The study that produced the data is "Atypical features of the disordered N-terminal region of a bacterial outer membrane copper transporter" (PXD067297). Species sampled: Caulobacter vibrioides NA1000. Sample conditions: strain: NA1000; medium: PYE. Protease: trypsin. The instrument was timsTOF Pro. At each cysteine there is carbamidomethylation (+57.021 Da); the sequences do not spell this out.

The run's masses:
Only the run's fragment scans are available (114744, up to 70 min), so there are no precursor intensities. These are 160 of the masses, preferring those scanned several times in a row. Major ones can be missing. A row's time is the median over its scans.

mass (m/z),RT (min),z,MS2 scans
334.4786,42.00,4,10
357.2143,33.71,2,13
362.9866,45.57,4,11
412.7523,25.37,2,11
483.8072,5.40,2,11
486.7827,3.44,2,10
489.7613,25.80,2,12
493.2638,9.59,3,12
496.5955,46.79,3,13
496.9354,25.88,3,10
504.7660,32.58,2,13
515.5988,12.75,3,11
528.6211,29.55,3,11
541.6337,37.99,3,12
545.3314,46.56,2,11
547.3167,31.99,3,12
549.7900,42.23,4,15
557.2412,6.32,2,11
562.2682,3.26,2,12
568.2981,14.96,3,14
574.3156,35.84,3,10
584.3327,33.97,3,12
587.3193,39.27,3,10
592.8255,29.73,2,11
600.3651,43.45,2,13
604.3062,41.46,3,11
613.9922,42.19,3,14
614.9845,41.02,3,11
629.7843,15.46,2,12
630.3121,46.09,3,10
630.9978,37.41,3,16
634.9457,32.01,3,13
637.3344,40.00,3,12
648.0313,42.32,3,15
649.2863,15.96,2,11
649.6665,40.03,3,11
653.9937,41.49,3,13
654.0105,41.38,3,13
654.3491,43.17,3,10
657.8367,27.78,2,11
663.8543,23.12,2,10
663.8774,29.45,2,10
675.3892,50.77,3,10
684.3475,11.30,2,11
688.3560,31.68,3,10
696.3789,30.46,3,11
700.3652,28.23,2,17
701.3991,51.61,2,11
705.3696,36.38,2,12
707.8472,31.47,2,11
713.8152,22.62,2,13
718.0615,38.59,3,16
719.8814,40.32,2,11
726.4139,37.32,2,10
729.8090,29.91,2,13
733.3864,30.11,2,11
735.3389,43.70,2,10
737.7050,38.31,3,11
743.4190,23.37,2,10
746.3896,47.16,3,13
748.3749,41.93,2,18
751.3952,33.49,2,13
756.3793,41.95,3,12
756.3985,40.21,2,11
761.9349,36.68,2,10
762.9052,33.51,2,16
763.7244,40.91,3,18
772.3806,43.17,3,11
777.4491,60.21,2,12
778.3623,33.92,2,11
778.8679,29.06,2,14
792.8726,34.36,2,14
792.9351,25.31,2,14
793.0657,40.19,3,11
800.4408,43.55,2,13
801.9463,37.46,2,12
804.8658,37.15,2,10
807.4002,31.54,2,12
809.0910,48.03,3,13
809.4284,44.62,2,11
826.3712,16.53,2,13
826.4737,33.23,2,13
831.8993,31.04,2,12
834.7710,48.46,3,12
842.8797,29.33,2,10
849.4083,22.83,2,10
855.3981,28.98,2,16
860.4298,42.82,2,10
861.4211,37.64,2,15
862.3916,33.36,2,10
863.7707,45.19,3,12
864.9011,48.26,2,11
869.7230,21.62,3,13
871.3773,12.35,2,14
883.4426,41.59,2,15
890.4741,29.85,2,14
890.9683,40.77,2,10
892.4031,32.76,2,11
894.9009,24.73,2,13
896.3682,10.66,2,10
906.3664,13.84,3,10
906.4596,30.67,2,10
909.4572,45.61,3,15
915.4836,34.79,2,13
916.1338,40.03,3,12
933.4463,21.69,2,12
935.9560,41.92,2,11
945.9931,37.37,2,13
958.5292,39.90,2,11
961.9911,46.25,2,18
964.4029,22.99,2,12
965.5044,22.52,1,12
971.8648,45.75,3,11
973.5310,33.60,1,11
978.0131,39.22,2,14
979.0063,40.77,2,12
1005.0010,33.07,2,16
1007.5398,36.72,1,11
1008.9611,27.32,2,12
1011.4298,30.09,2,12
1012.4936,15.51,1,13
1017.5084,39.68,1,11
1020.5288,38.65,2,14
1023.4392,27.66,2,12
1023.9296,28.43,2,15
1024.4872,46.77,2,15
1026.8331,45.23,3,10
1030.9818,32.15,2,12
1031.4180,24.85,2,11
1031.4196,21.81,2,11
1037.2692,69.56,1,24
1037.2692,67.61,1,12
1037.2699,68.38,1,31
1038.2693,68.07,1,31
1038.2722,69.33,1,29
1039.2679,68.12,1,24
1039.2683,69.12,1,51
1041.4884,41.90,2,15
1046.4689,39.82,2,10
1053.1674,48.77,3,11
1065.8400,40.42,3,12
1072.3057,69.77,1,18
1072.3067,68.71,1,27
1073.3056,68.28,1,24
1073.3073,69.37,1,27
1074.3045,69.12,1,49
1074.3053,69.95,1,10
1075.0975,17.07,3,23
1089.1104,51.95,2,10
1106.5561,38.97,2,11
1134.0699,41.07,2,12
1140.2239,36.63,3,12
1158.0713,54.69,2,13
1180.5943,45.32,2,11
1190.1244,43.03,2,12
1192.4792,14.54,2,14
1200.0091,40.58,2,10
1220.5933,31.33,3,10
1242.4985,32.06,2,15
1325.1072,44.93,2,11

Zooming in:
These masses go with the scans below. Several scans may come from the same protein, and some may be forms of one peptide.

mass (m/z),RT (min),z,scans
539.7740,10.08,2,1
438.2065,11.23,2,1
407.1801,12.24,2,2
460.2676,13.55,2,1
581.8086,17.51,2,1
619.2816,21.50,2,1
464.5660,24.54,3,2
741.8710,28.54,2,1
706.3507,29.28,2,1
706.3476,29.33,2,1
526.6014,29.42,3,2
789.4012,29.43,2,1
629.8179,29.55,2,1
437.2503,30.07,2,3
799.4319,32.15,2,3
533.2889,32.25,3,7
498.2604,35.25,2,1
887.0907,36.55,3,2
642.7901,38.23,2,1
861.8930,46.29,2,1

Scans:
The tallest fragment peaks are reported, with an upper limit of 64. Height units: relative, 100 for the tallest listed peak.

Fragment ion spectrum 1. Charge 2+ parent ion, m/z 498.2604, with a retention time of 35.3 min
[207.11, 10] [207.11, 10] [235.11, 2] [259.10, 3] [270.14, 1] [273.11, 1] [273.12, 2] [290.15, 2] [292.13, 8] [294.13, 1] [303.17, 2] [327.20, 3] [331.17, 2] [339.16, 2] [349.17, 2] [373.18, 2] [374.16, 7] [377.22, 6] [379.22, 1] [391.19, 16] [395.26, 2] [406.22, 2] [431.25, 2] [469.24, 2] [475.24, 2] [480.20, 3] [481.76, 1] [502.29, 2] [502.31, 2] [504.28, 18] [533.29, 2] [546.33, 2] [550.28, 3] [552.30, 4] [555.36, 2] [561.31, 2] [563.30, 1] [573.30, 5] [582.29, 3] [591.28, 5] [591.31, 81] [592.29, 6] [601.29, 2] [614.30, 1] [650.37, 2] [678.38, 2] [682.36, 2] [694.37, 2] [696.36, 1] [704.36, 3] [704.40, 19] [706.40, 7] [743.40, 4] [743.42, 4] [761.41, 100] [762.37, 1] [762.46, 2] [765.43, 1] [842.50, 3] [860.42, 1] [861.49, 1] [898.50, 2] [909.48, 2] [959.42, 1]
Fragment matches: 290.15 (y2); 391.19 (y3); 504.28 (y4); 591.31 (y5); 704.40 (y6); 761.41 (y7); 235.11 (b2); 292.13 (b3); 273.12 (y2-NH3); 373.18 (y3-H2O); 374.16 (y3-NH3); 573.30 (y5-H2O); 743.40 (y7-H2O); 207.11 (a2)
Sequence: SFGLSLTDR
Posterior probability: 0.99
Could also be: -
Source protein: Transporter, major facilitator superfamily (CCNA_00339, A0A0H3C6K2)

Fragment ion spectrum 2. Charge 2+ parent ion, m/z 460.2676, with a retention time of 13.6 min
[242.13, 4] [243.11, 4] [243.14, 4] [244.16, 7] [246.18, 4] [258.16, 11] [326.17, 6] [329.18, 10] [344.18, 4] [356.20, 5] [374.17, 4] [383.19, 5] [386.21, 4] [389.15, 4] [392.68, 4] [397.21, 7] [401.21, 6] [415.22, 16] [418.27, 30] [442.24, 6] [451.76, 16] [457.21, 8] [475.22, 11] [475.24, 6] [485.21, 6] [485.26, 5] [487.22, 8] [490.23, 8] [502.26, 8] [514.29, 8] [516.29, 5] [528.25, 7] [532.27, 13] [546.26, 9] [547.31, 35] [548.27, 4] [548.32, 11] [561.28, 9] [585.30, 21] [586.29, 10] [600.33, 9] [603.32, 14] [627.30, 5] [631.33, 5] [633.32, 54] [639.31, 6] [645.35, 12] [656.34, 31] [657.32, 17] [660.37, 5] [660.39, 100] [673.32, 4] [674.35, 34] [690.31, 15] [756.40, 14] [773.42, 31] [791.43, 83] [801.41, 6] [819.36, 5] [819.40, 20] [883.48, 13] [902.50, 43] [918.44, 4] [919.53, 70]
Fragment matches: 246.18 (y2); 418.27 (y4); 547.31 (y5); 660.39 (y6); 791.43 (y7); 502.26 (b4); 603.32 (b5); 674.35 (b6); 773.42 (b7); 242.13 (b2-H2O); 243.11 (b2-NH3); 356.20 (b3-NH3); 585.30 (b5-H2O); 586.29 (b5-NH3); 656.34 (b6-H2O); 657.32 (b6-NH3); 756.40 (b7-NH3); 451.76 (precursor-NH3^2); 919.53 (precursor); 243.14 (internal-IE); 326.17 (internal-IET-H2O); 344.18 (internal-IET); 374.17 (internal-MIE); 401.21 (internal-ETAV); 415.22 (internal-IETA)
Sequence: KMIETAVK
Posterior probability: 0.99
Could also be: -
Source protein: 2-dehydro-3-deoxygluconokinase (CCNA_01563, A0A0H3C7R2)

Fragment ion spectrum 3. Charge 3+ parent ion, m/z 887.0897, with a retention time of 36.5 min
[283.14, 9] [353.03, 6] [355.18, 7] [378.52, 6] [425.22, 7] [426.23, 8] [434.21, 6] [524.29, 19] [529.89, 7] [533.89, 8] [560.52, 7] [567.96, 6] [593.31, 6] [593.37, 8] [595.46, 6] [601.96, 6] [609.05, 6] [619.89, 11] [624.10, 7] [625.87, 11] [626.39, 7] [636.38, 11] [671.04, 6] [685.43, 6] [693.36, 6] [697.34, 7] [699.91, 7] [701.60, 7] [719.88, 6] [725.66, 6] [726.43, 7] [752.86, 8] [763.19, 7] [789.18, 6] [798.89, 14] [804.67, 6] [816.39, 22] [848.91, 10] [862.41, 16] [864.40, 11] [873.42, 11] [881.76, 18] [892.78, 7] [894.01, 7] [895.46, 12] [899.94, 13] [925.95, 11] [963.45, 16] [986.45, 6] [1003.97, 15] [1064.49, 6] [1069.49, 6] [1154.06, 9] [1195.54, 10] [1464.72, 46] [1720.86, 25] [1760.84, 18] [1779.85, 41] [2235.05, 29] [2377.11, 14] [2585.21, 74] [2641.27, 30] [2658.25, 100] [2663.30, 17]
Fragment matches: 593.31 (y5); 862.41 (y8); 963.45 (y9); 1064.49 (y10); 1195.54 (y11); 1003.97 (y20^2); 2235.05 (y22); 2377.11 (y24); 283.14 (b3); 425.22 (b5); 524.29 (b6); 816.39 (b8); 873.42 (b9); 697.34 (b15^2); 1464.72 (b16); 848.91 (b18^2); 2585.21 (y26-NH3); 1779.85 (b19-H2O)
Sequence: GPQAAVEYGAAHGALAMTTPGDTSMVR
Posterior probability: 0.90
Could also be: -
Source protein: 2-dehydro-3-deoxygluconokinase (CCNA_01563, A0A0H3C7R2)

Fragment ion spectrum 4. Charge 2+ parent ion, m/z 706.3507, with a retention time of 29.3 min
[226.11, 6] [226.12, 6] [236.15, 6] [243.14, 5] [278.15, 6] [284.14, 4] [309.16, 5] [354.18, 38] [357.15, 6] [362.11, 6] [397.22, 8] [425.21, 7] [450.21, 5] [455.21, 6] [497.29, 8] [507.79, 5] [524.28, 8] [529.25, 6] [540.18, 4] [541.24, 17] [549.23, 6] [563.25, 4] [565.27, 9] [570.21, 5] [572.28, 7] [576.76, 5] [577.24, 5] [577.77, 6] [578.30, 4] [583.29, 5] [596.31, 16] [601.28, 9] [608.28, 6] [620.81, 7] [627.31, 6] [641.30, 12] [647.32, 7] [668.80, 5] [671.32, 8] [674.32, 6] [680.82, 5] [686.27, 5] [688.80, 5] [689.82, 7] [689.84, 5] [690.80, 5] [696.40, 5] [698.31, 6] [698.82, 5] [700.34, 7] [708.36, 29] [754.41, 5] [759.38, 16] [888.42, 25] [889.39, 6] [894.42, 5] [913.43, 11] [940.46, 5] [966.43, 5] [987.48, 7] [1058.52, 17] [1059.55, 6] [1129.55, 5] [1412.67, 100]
Compared with scan 3, this peptide measures about 1247.56 Da lighter. The peaks in common include scan 3's b5 and b6. Shifted by that mass: scan 3's y22 to 987.48 (y10 here), y24 to 1129.55 (y12 here).
Fragment matches: 397.22 (y4); 596.31 (y7); 759.38 (y8); 888.42 (y9); 987.48 (y10); 1058.52 (y11); 1129.55 (y12); 354.18 (b4); 425.21 (b5); 524.28 (b6); 620.81 (y13-NH3^2)
Sequence: GPQAAVEYGAAHGAL
Posterior probability: 0.99
Could also be: -
Source protein: 2-dehydro-3-deoxygluconokinase (CCNA_01563, A0A0H3C7R2)

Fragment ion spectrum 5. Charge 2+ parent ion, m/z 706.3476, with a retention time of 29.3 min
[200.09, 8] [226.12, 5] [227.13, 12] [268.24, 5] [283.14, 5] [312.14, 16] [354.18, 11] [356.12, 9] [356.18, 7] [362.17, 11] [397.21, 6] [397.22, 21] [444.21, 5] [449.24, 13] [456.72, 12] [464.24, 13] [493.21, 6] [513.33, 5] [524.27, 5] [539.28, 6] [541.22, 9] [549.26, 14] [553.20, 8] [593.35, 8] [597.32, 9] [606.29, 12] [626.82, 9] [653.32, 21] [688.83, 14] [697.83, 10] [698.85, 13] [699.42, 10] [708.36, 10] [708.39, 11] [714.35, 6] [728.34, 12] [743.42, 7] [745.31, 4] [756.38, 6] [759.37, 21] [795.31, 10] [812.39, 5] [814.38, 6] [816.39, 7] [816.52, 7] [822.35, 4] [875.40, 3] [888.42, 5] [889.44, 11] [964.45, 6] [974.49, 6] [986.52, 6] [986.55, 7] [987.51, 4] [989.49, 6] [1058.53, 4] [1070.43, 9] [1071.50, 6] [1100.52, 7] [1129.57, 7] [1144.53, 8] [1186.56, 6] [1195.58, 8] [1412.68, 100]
Same precursor as scan 4 and at about the same time. The peaks in common include scan 4's b4, y4, y8, y9, y11 and y12.
Fragment matches: 397.22 (y4); 759.37 (y8); 888.42 (y9); 987.51 (y10); 1058.53 (y11); 1129.57 (y12); 283.14 (b3); 354.18 (b4); 653.32 (b7); 816.39 (b8); 697.83 (precursor-NH3^2)
Sequence: GPQAAVEYGAAHGAL
Posterior probability: 0.99
Could also be: -
Source protein: 2-dehydro-3-deoxygluconokinase (CCNA_01563, A0A0H3C7R2)

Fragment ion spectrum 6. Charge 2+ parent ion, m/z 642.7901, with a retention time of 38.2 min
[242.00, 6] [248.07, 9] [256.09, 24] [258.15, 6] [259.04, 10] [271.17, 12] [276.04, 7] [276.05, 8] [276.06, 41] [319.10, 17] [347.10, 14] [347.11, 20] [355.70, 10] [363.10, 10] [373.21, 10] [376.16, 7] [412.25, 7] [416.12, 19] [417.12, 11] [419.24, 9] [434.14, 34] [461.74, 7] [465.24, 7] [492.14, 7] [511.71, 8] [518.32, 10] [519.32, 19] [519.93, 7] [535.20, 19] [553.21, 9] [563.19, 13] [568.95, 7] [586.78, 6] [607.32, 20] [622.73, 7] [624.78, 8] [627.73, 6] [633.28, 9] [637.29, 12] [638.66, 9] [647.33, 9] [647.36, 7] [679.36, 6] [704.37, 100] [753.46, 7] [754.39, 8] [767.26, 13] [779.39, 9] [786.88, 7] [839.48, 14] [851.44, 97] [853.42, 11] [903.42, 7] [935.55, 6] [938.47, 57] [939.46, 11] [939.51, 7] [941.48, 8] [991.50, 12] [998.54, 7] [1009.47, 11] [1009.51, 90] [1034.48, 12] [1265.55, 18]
Fragment matches: 419.24 (y3); 518.32 (y4); 647.36 (y5); 704.37 (y6); 851.44 (y7); 938.47 (y8); 1009.51 (y9); 276.06 (b2); 347.11 (b3); 434.14 (b4); 767.26 (b7); 271.17 (y2-NH3); 991.50 (y9-H2O); 416.12 (b4-H2O); 563.19 (b5-H2O); 248.07 (a2); 319.10 (a3)
Sequence: DCASFGEVMLR
Posterior probability: 0.99
Could also be: -
Source protein: 2-dehydro-3-deoxygluconokinase (CCNA_01563, A0A0H3C7R2)

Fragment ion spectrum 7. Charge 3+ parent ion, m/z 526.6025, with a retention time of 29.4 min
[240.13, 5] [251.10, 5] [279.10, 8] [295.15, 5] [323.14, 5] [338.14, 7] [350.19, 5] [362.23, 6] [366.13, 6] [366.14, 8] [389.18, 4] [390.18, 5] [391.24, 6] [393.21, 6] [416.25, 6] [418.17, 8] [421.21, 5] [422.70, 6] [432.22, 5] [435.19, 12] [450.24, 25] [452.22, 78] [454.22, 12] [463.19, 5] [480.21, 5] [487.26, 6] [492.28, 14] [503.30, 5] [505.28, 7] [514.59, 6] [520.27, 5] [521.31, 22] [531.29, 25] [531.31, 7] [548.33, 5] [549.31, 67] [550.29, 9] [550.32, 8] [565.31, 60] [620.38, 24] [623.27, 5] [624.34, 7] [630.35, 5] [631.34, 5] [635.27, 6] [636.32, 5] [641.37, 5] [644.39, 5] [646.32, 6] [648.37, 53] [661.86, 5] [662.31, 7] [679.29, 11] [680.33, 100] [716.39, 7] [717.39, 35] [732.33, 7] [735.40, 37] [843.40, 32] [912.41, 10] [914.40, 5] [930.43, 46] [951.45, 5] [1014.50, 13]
Fragment matches: 452.22 (y3); 565.31 (y4); 680.33 (y5); 843.40 (y6); 930.43 (y7); 450.24 (b4); 549.31 (b5); 648.37 (b6); 735.40 (b7); 912.41 (y7-H2O); 432.22 (b4-H2O); 531.29 (b5-H2O); 631.34 (b6-NH3); 717.39 (b7-H2O); 521.31 (a5); 620.38 (a6); 251.10 (internal-SY); 279.10 (internal-YD); 366.13 (internal-SYD); 421.21 (internal-YGTV)
Sequence: KYGTVVSYDLNYR
Posterior probability: 0.99
Could also be: -
Source protein: 2-dehydro-3-deoxygluconokinase (CCNA_01563, A0A0H3C7R2)

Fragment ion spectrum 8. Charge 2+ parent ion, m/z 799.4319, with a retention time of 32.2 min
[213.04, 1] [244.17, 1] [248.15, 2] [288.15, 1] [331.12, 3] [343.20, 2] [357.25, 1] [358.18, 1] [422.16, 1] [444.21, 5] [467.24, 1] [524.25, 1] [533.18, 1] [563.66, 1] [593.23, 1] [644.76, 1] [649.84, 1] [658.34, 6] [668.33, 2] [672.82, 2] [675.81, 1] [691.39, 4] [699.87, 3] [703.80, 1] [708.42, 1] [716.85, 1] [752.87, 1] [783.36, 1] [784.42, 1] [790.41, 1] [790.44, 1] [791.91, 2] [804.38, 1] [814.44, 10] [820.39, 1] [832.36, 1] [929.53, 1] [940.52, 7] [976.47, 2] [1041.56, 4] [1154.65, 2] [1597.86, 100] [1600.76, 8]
Fragment matches: 658.34 (y6); 814.44 (y7); 1041.56 (y9); 1154.65 (y10); 691.39 (y12^2); 331.12 (b3); 444.21 (b4); 784.42 (b7); 940.52 (b8); 1597.86 (precursor)
Sequence: TDNILNIRPPSETK
Posterior probability: 0.90
Could also be: -
Source protein: 2-dehydro-3-deoxygluconokinase (CCNA_01563, A0A0H3C7R2)

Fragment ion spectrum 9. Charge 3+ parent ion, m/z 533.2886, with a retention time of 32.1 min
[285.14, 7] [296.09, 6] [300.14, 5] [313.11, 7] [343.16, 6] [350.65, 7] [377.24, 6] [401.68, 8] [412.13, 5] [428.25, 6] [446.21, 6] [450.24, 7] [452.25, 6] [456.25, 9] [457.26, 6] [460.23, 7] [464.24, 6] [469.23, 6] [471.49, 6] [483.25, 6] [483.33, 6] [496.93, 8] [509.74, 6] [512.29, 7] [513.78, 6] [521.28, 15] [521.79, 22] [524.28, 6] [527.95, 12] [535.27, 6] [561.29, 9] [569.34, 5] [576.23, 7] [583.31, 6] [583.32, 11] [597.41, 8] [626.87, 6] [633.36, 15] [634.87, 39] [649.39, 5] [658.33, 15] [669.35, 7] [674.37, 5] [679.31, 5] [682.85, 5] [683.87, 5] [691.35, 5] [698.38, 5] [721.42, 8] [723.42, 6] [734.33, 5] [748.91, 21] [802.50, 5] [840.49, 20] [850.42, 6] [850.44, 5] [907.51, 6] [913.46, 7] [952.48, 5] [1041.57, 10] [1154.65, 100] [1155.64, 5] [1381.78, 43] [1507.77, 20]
The same neutral mass as scan 8, in a different charge state and at about the same time. The peaks in common include that scan's y6, y9 and y10.
Fragment matches: 464.24 (y4); 561.29 (y5); 658.33 (y6); 1041.57 (y9); 521.28 (y9^2); 1154.65 (y10); 1381.78 (y12); 748.91 (y13^2); 512.29 (y9-H2O^2); 343.16 (internal-DNI); 456.25 (internal-DNIL)
Sequence: TDNILNIRPPSETK
Posterior probability: 0.99
Could also be: -
Source protein: 2-dehydro-3-deoxygluconokinase (CCNA_01563, A0A0H3C7R2)

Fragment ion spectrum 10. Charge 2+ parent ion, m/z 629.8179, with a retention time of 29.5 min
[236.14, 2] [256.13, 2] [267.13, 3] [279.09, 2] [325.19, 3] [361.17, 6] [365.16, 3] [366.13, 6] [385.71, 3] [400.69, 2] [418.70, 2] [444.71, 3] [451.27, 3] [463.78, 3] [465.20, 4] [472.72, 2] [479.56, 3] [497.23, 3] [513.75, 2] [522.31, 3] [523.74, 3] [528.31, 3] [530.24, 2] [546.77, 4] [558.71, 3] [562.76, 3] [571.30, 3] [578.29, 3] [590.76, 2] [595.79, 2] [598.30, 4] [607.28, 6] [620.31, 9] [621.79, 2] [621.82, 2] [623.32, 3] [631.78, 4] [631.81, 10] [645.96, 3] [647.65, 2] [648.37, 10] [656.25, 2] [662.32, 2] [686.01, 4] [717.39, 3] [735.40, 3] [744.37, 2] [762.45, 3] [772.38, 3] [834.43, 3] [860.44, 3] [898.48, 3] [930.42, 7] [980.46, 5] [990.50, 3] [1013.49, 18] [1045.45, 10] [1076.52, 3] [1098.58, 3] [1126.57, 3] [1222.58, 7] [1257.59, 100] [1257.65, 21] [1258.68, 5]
Compared with scan 7, this peptide measures about 319.16 Da lighter. The peaks in common include that scan's b6 and b7. Shifted by that mass: that scan's y5 to 361.17 (y3 here).
Fragment matches: 361.17 (y3); 648.37 (b6); 735.40 (b7); 898.48 (b8); 1013.49 (b9); 1126.57 (b10); 717.39 (b7-H2O); 1098.58 (a10)
Sequence: KYGTVVSYDLN
Posterior probability: 0.65
Could also be: -
Source protein: 2-dehydro-3-deoxygluconokinase (CCNA_01563, A0A0H3C7R2), if the peptide is right

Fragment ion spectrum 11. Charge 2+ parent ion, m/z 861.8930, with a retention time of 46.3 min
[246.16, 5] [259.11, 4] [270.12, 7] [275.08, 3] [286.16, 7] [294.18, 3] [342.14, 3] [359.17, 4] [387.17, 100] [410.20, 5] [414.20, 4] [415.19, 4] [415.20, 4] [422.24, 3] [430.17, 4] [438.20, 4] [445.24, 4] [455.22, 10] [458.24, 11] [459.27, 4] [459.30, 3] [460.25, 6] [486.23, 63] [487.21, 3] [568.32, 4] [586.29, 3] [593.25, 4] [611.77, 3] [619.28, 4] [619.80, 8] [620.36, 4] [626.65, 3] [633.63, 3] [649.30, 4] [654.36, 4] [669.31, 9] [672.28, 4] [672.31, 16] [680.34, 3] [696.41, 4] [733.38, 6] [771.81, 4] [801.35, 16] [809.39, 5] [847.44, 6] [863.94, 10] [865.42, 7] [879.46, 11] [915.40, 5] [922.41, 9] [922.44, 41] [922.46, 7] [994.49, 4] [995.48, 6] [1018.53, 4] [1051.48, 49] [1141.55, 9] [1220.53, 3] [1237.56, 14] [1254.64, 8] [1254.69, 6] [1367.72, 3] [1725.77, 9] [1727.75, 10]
Fragment matches: 246.16 (y2); 459.27 (y4); 865.42 (y8); 922.44 (y9); 1051.48 (y10); 1237.56 (y11); 619.28 (y11^2); 259.11 (b2); 387.17 (b3); 486.23 (b4); 672.31 (b5); 801.35 (b6); 915.40 (b8); 1220.53 (y11-NH3); 359.17 (a3); 458.24 (a4); 286.16 (internal-VW); 430.17 (internal-WEGG)
Sequence: [Gln->pyro-Glu]-QFQVWEGGGEYNVAR
Posterior probability: 0.99
Could also be: -
Source protein: 2-dehydro-3-deoxygluconokinase (CCNA_01563, A0A0H3C7R2)

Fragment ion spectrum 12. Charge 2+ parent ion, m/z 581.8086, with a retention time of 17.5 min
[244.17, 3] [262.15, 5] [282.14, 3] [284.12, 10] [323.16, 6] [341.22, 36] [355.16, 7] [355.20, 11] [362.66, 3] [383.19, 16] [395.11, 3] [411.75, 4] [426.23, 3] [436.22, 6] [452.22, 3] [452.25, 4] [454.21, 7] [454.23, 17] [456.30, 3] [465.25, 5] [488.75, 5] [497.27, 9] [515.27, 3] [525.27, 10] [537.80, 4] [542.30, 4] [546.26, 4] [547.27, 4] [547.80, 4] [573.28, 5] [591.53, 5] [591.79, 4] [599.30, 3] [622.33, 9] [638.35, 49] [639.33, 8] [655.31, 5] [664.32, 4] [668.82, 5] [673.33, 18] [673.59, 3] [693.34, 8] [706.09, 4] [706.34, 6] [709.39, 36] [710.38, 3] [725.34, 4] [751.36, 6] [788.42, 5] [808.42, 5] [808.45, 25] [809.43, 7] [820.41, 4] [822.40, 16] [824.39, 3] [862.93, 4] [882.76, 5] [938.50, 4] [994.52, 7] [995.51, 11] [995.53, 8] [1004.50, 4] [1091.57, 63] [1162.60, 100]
Fragment matches: 244.17 (y2); 341.22 (y3); 638.35 (y6); 709.39 (y7); 355.20 (y7^2); 808.45 (y8); 994.52 (y10); 1091.57 (y11); 355.16 (b4); 454.23 (b5); 525.27 (b6); 622.33 (b7); 822.40 (b9); 452.25 (y4-H2O); 436.22 (b5-H2O); 426.23 (a5); 497.27 (a6); 284.12 (internal-PGE); 383.19 (internal-PGEV); 995.53 (y10+i)
Sequence: APGEVAPAEPPK
Posterior probability: 0.99
Could also be: -
Source protein: Transporter, major facilitator superfamily (CCNA_00339, A0A0H3C6K2)

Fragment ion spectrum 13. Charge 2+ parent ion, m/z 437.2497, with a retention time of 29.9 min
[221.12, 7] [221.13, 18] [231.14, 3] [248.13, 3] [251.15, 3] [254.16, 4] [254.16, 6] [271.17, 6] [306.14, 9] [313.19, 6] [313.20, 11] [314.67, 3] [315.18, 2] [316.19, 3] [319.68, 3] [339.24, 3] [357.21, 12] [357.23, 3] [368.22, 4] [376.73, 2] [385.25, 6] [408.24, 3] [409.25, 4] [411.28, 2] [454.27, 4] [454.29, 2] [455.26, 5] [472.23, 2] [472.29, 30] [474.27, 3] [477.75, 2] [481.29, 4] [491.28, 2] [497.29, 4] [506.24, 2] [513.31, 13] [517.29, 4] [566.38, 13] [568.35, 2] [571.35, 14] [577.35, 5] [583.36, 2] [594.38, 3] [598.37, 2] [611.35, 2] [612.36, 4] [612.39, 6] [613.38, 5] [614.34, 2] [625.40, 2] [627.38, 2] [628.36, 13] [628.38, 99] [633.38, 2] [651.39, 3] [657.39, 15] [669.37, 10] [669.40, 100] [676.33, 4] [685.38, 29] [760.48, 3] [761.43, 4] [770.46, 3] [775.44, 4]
Fragment matches: 357.21 (y4); 513.31 (y5); 612.39 (y6); 669.40 (y7); 517.29 (b5); 614.34 (b6); 685.38 (b7); 657.39 (a7); 313.20 (internal-GVR)
Sequence: GFGVRPALG
Posterior probability: 0.99
Could also be: -
Source protein: 2-dehydro-3-deoxygluconokinase (CCNA_01563, A0A0H3C7R2)

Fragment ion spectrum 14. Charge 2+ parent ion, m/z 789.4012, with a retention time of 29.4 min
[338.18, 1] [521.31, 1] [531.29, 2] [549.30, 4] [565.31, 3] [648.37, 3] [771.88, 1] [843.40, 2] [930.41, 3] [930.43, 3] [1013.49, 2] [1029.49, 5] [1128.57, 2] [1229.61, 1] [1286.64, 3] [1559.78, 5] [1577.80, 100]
The same neutral mass as scan 7, in a different charge state and at about the same time. The peaks in common include that scan's b5, b6, y4, y6 and y7.
Fragment matches: 338.18 (y2); 565.31 (y4); 843.40 (y6); 930.43 (y7); 1029.49 (y8); 1128.57 (y9); 1229.61 (y10); 1286.64 (y11); 549.30 (b5); 648.37 (b6); 1013.49 (b9); 531.29 (b5-H2O); 521.31 (a5); 1577.80 (precursor)
Sequence: KYGTVVSYDLNYR
Posterior probability: 0.99
Could also be: -
Source protein: 2-dehydro-3-deoxygluconokinase (CCNA_01563, A0A0H3C7R2)

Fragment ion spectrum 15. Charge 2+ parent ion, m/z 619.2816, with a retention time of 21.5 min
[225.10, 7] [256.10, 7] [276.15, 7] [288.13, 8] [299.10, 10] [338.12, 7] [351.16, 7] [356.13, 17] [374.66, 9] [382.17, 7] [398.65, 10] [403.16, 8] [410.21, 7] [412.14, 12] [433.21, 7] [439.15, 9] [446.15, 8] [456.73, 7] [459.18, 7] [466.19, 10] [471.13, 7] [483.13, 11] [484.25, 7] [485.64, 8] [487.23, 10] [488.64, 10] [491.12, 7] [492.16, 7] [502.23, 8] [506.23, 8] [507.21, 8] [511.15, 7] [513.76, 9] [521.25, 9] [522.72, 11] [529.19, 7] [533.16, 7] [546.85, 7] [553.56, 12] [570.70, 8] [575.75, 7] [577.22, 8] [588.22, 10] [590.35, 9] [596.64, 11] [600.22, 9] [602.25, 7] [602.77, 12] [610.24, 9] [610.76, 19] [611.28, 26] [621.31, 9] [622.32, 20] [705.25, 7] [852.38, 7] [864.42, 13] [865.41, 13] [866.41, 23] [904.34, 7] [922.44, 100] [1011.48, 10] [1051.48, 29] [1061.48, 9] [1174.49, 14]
Against scan 11, this peptide measures about 485.22 Da lighter. Recurring here: scan 11's y8, y9 and y10.
Fragment matches: 622.32 (y5); 865.41 (y8); 433.21 (y8^2); 922.44 (y9); 1051.48 (y10); 288.13 (a2); 610.76 (precursor-NH3^2)
Sequence: WEGGGEYNVAR
Posterior probability: 0.75
Could also be: -
Source protein: 2-dehydro-3-deoxygluconokinase (CCNA_01563, A0A0H3C7R2), if the peptide is right

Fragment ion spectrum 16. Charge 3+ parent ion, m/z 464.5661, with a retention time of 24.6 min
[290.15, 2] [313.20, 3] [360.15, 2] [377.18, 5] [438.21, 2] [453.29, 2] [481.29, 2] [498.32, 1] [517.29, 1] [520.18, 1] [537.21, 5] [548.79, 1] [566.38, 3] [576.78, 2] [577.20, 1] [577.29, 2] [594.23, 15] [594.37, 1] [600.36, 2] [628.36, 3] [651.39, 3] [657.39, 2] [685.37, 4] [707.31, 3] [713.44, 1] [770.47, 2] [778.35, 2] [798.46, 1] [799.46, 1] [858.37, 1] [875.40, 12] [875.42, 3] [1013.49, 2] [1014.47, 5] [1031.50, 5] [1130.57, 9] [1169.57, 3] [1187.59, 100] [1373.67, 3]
Compared with scan 13, the neutral mass is about 518.19 Da heavier. Shared peaks include that scan's b5 and b7. Shifted by that mass: that scan's y4 to 875.40 (y8 here), y5 to 1031.50 (y9 here), y6 to 1130.57 (y10 here), y7 to 1187.59 (y11 here).
Fragment matches: 290.15 (y2); 377.18 (y3); 537.21 (y4); 594.23 (y5); 707.31 (y6); 778.35 (y7); 875.40 (y8); 438.21 (y8^2); 1031.50 (y9); 1130.57 (y10); 1187.59 (y11); 517.29 (b5); 685.37 (b7); 798.46 (b8); 360.15 (y3-NH3); 520.18 (y4-NH3); 577.20 (y5-NH3); 858.37 (y8-NH3); 1013.49 (y9-H2O); 1014.47 (y9-NH3); 657.39 (a7); 770.47 (a8); 313.20 (internal-GVR)
Sequence: GFGVRPALGCSDR
Posterior probability: 0.99
Could also be: -
Source protein: 2-dehydro-3-deoxygluconokinase (CCNA_01563, A0A0H3C7R2)

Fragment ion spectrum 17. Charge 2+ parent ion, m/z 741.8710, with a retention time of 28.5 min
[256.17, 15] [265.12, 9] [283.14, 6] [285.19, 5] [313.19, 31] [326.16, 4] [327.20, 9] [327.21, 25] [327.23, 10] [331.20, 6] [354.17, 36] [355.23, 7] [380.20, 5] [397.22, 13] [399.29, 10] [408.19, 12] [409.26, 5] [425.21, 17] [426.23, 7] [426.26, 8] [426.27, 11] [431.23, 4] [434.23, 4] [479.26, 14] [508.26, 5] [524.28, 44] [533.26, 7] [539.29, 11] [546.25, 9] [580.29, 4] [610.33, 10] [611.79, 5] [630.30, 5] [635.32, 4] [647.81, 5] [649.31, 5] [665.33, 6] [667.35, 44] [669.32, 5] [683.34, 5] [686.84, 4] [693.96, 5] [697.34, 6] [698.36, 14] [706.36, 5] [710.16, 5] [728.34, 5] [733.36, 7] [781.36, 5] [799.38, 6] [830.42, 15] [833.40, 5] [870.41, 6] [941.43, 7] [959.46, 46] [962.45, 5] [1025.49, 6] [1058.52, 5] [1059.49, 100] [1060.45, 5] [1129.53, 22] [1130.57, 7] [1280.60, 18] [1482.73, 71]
Against scan 4, this peptide measures about 71.04 Da heavier. Recurring here: that scan's b4, b5 and b6. Shifted by that mass: that scan's y7 to 667.35 (y8 here), y8 to 830.42 (y9 here), y9 to 959.46 (y10 here), y10 to 1058.52 (y11 here).
Fragment matches: 331.20 (y4); 539.29 (y6); 610.33 (y7); 667.35 (y8); 830.42 (y9); 959.46 (y10); 1058.52 (y11); 283.14 (b3); 354.17 (b4); 425.21 (b5); 524.28 (b6); 1280.60 (b14); 697.34 (b15^2); 313.19 (y4-H2O); 941.43 (y10-H2O); 265.12 (b3-H2O); 408.19 (b5-NH3); 635.32 (b7-H2O); 799.38 (b8-NH3); 733.36 (precursor-NH3^2); 1482.73 (precursor)
Sequence: GPQAAVEYGAAHGALA
Posterior probability: 0.99
Could also be: -
Source protein: 2-dehydro-3-deoxygluconokinase (CCNA_01563, A0A0H3C7R2)

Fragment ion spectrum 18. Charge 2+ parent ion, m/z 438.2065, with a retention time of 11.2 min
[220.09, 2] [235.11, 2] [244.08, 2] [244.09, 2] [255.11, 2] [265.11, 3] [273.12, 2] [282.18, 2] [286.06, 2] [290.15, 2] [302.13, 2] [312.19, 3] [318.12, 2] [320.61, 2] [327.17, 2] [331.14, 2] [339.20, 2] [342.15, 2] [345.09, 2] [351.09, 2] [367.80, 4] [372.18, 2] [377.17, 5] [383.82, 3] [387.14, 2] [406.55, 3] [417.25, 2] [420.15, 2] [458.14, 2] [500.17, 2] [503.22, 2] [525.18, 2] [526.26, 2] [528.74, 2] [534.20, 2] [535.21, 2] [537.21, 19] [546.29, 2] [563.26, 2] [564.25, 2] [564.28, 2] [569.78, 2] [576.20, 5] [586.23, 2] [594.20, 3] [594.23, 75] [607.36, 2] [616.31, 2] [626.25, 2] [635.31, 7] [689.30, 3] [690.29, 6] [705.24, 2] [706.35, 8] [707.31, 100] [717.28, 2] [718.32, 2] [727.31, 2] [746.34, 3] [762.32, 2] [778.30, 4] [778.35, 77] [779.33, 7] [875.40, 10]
Relative to scan 16, this peptide measures about 516.28 Da lighter. The peaks in common include that scan's y2, y3, y4, y5, y6 and y7. Moved by the same mass: scan 16's b8 to 282.18 (b3 here).
Fragment matches: 290.15 (y2); 377.17 (y3); 537.21 (y4); 594.23 (y5); 707.31 (y6); 778.35 (y7); 282.18 (b3); 339.20 (b4); 273.12 (y2-NH3); 689.30 (y6-H2O); 690.29 (y6-NH3); 875.40 (precursor)
Sequence: PALGCSDR
Posterior probability: 0.99
Could also be: -
Source protein: 2-dehydro-3-deoxygluconokinase (CCNA_01563, A0A0H3C7R2)

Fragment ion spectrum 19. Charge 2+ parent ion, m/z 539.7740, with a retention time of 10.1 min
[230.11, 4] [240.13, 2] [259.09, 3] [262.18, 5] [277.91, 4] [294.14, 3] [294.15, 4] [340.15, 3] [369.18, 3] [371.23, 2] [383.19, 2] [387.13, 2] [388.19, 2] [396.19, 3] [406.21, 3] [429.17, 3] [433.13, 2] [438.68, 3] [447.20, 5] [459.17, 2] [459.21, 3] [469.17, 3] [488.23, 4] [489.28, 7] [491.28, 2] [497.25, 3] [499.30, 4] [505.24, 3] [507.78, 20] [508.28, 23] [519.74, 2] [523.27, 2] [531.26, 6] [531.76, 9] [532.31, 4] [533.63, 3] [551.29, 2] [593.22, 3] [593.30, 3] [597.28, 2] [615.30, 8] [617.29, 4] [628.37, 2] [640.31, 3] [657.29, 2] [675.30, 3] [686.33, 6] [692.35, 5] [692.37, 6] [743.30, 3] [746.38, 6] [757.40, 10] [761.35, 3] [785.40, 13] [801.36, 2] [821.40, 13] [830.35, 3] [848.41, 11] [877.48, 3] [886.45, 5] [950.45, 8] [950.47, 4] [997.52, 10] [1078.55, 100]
Fragment matches: 294.15 (y2); 593.30 (y5); 692.37 (y6); 821.40 (y7); 950.45 (y8); 615.30 (b5); 686.33 (b6); 785.40 (b7); 886.45 (y8-CH4SO); 240.13 (b2-H2O); 369.18 (b3-H2O); 597.28 (b5-H2O); 507.78 (precursor-CH4SO^2); 531.26 (precursor-NH3^2); 1078.55 (precursor); 508.28 (precursor-CH4SO^2+i)
Sequence: KEEVEAVM[Oxidation]K
Posterior probability: 0.99
Could also be: -
Source protein: 2-dehydro-3-deoxygluconokinase (CCNA_01563, A0A0H3C7R2)

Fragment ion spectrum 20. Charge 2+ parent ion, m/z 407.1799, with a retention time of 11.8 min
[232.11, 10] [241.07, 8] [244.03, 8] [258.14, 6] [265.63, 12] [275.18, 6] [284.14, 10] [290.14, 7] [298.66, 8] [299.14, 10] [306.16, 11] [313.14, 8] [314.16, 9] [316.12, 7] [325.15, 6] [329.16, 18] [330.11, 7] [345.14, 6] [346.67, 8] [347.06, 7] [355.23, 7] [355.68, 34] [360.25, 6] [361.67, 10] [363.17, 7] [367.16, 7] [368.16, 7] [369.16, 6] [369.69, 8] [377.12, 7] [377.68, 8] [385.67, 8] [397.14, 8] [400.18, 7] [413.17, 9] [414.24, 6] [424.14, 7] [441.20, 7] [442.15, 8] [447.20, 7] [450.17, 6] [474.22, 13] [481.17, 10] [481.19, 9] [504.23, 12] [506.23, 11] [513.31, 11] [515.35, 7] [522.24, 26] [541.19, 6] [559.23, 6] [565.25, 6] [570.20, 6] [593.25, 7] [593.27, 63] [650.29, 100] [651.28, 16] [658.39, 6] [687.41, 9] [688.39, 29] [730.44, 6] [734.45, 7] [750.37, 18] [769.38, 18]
Fragment matches: 306.16 (y2); 522.24 (y4); 593.27 (y5); 650.29 (y6); 504.23 (y4-H2O); 345.14 (internal-GAES)
Sequence: YGAESMR
Posterior probability: 0.95
Could also be: -
Source protein: Transporter, major facilitator superfamily (CCNA_00339, A0A0H3C6K2)

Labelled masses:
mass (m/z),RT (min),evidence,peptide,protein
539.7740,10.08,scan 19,KEEVEAVM[Oxidation]K,2-dehydro-3-deoxygluconokinase (A0A0H3C7R2)
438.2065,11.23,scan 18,PALGCSDR,2-dehydro-3-deoxygluconokinase (A0A0H3C7R2)
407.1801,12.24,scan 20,YGAESMR,"Transporter, major facilitator superfamily (A0A0H3C6K2)"
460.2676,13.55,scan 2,KMIETAVK,2-dehydro-3-deoxygluconokinase (A0A0H3C7R2)
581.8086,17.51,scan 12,APGEVAPAEPPK,"Transporter, major facilitator superfamily (A0A0H3C6K2)"
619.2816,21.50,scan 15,WEGGGEYNVAR (uncertain),"2-dehydro-3-deoxygluconokinase (A0A0H3C7R2), if the peptide is right"
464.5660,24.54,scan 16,GFGVRPALGCSDR,2-dehydro-3-deoxygluconokinase (A0A0H3C7R2)
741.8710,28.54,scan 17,GPQAAVEYGAAHGALA,2-dehydro-3-deoxygluconokinase (A0A0H3C7R2)
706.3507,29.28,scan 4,GPQAAVEYGAAHGAL,2-dehydro-3-deoxygluconokinase (A0A0H3C7R2)
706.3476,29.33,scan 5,GPQAAVEYGAAHGAL,2-dehydro-3-deoxygluconokinase (A0A0H3C7R2)
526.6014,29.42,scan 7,KYGTVVSYDLNYR,2-dehydro-3-deoxygluconokinase (A0A0H3C7R2)
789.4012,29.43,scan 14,KYGTVVSYDLNYR,2-dehydro-3-deoxygluconokinase (A0A0H3C7R2)
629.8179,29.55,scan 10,KYGTVVSYDLN (uncertain),"2-dehydro-3-deoxygluconokinase (A0A0H3C7R2), if the peptide is right"
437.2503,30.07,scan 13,GFGVRPALG,2-dehydro-3-deoxygluconokinase (A0A0H3C7R2)
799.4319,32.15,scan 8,TDNILNIRPPSETK,2-dehydro-3-deoxygluconokinase (A0A0H3C7R2)
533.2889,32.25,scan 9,TDNILNIRPPSETK,2-dehydro-3-deoxygluconokinase (A0A0H3C7R2)
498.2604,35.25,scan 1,SFGLSLTDR,"Transporter, major facilitator superfamily (A0A0H3C6K2)"
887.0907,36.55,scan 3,GPQAAVEYGAAHGALAMTTPGDTSMVR,2-dehydro-3-deoxygluconokinase (A0A0H3C7R2)
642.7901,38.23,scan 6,DCASFGEVMLR,2-dehydro-3-deoxygluconokinase (A0A0H3C7R2)
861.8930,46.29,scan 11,[Gln->pyro-Glu]-QFQVWEGGGEYNVAR,2-dehydro-3-deoxygluconokinase (A0A0H3C7R2)

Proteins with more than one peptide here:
- Scans 1, 12 and 20: 3 peptides of Transporter, major facilitator superfamily (CCNA_00339, A0A0H3C6K2). These scans cover residues 212-223, 268-276 and 402-408 of its 438 residues.
- Scans 2, 3, 4, 5, 6, 7, 8, 9, 11, 13, 14, 16, 17, 18 and 19: 12 peptides of 2-dehydro-3-deoxygluconokinase (CCNA_01563, A0A0H3C7R2). These scans cover residues 2-15, 17-27, 40-54, 115-127, 180-192, 251-258 and 325-360 of its 368 residues. Scans 10 and 15 may belong here too.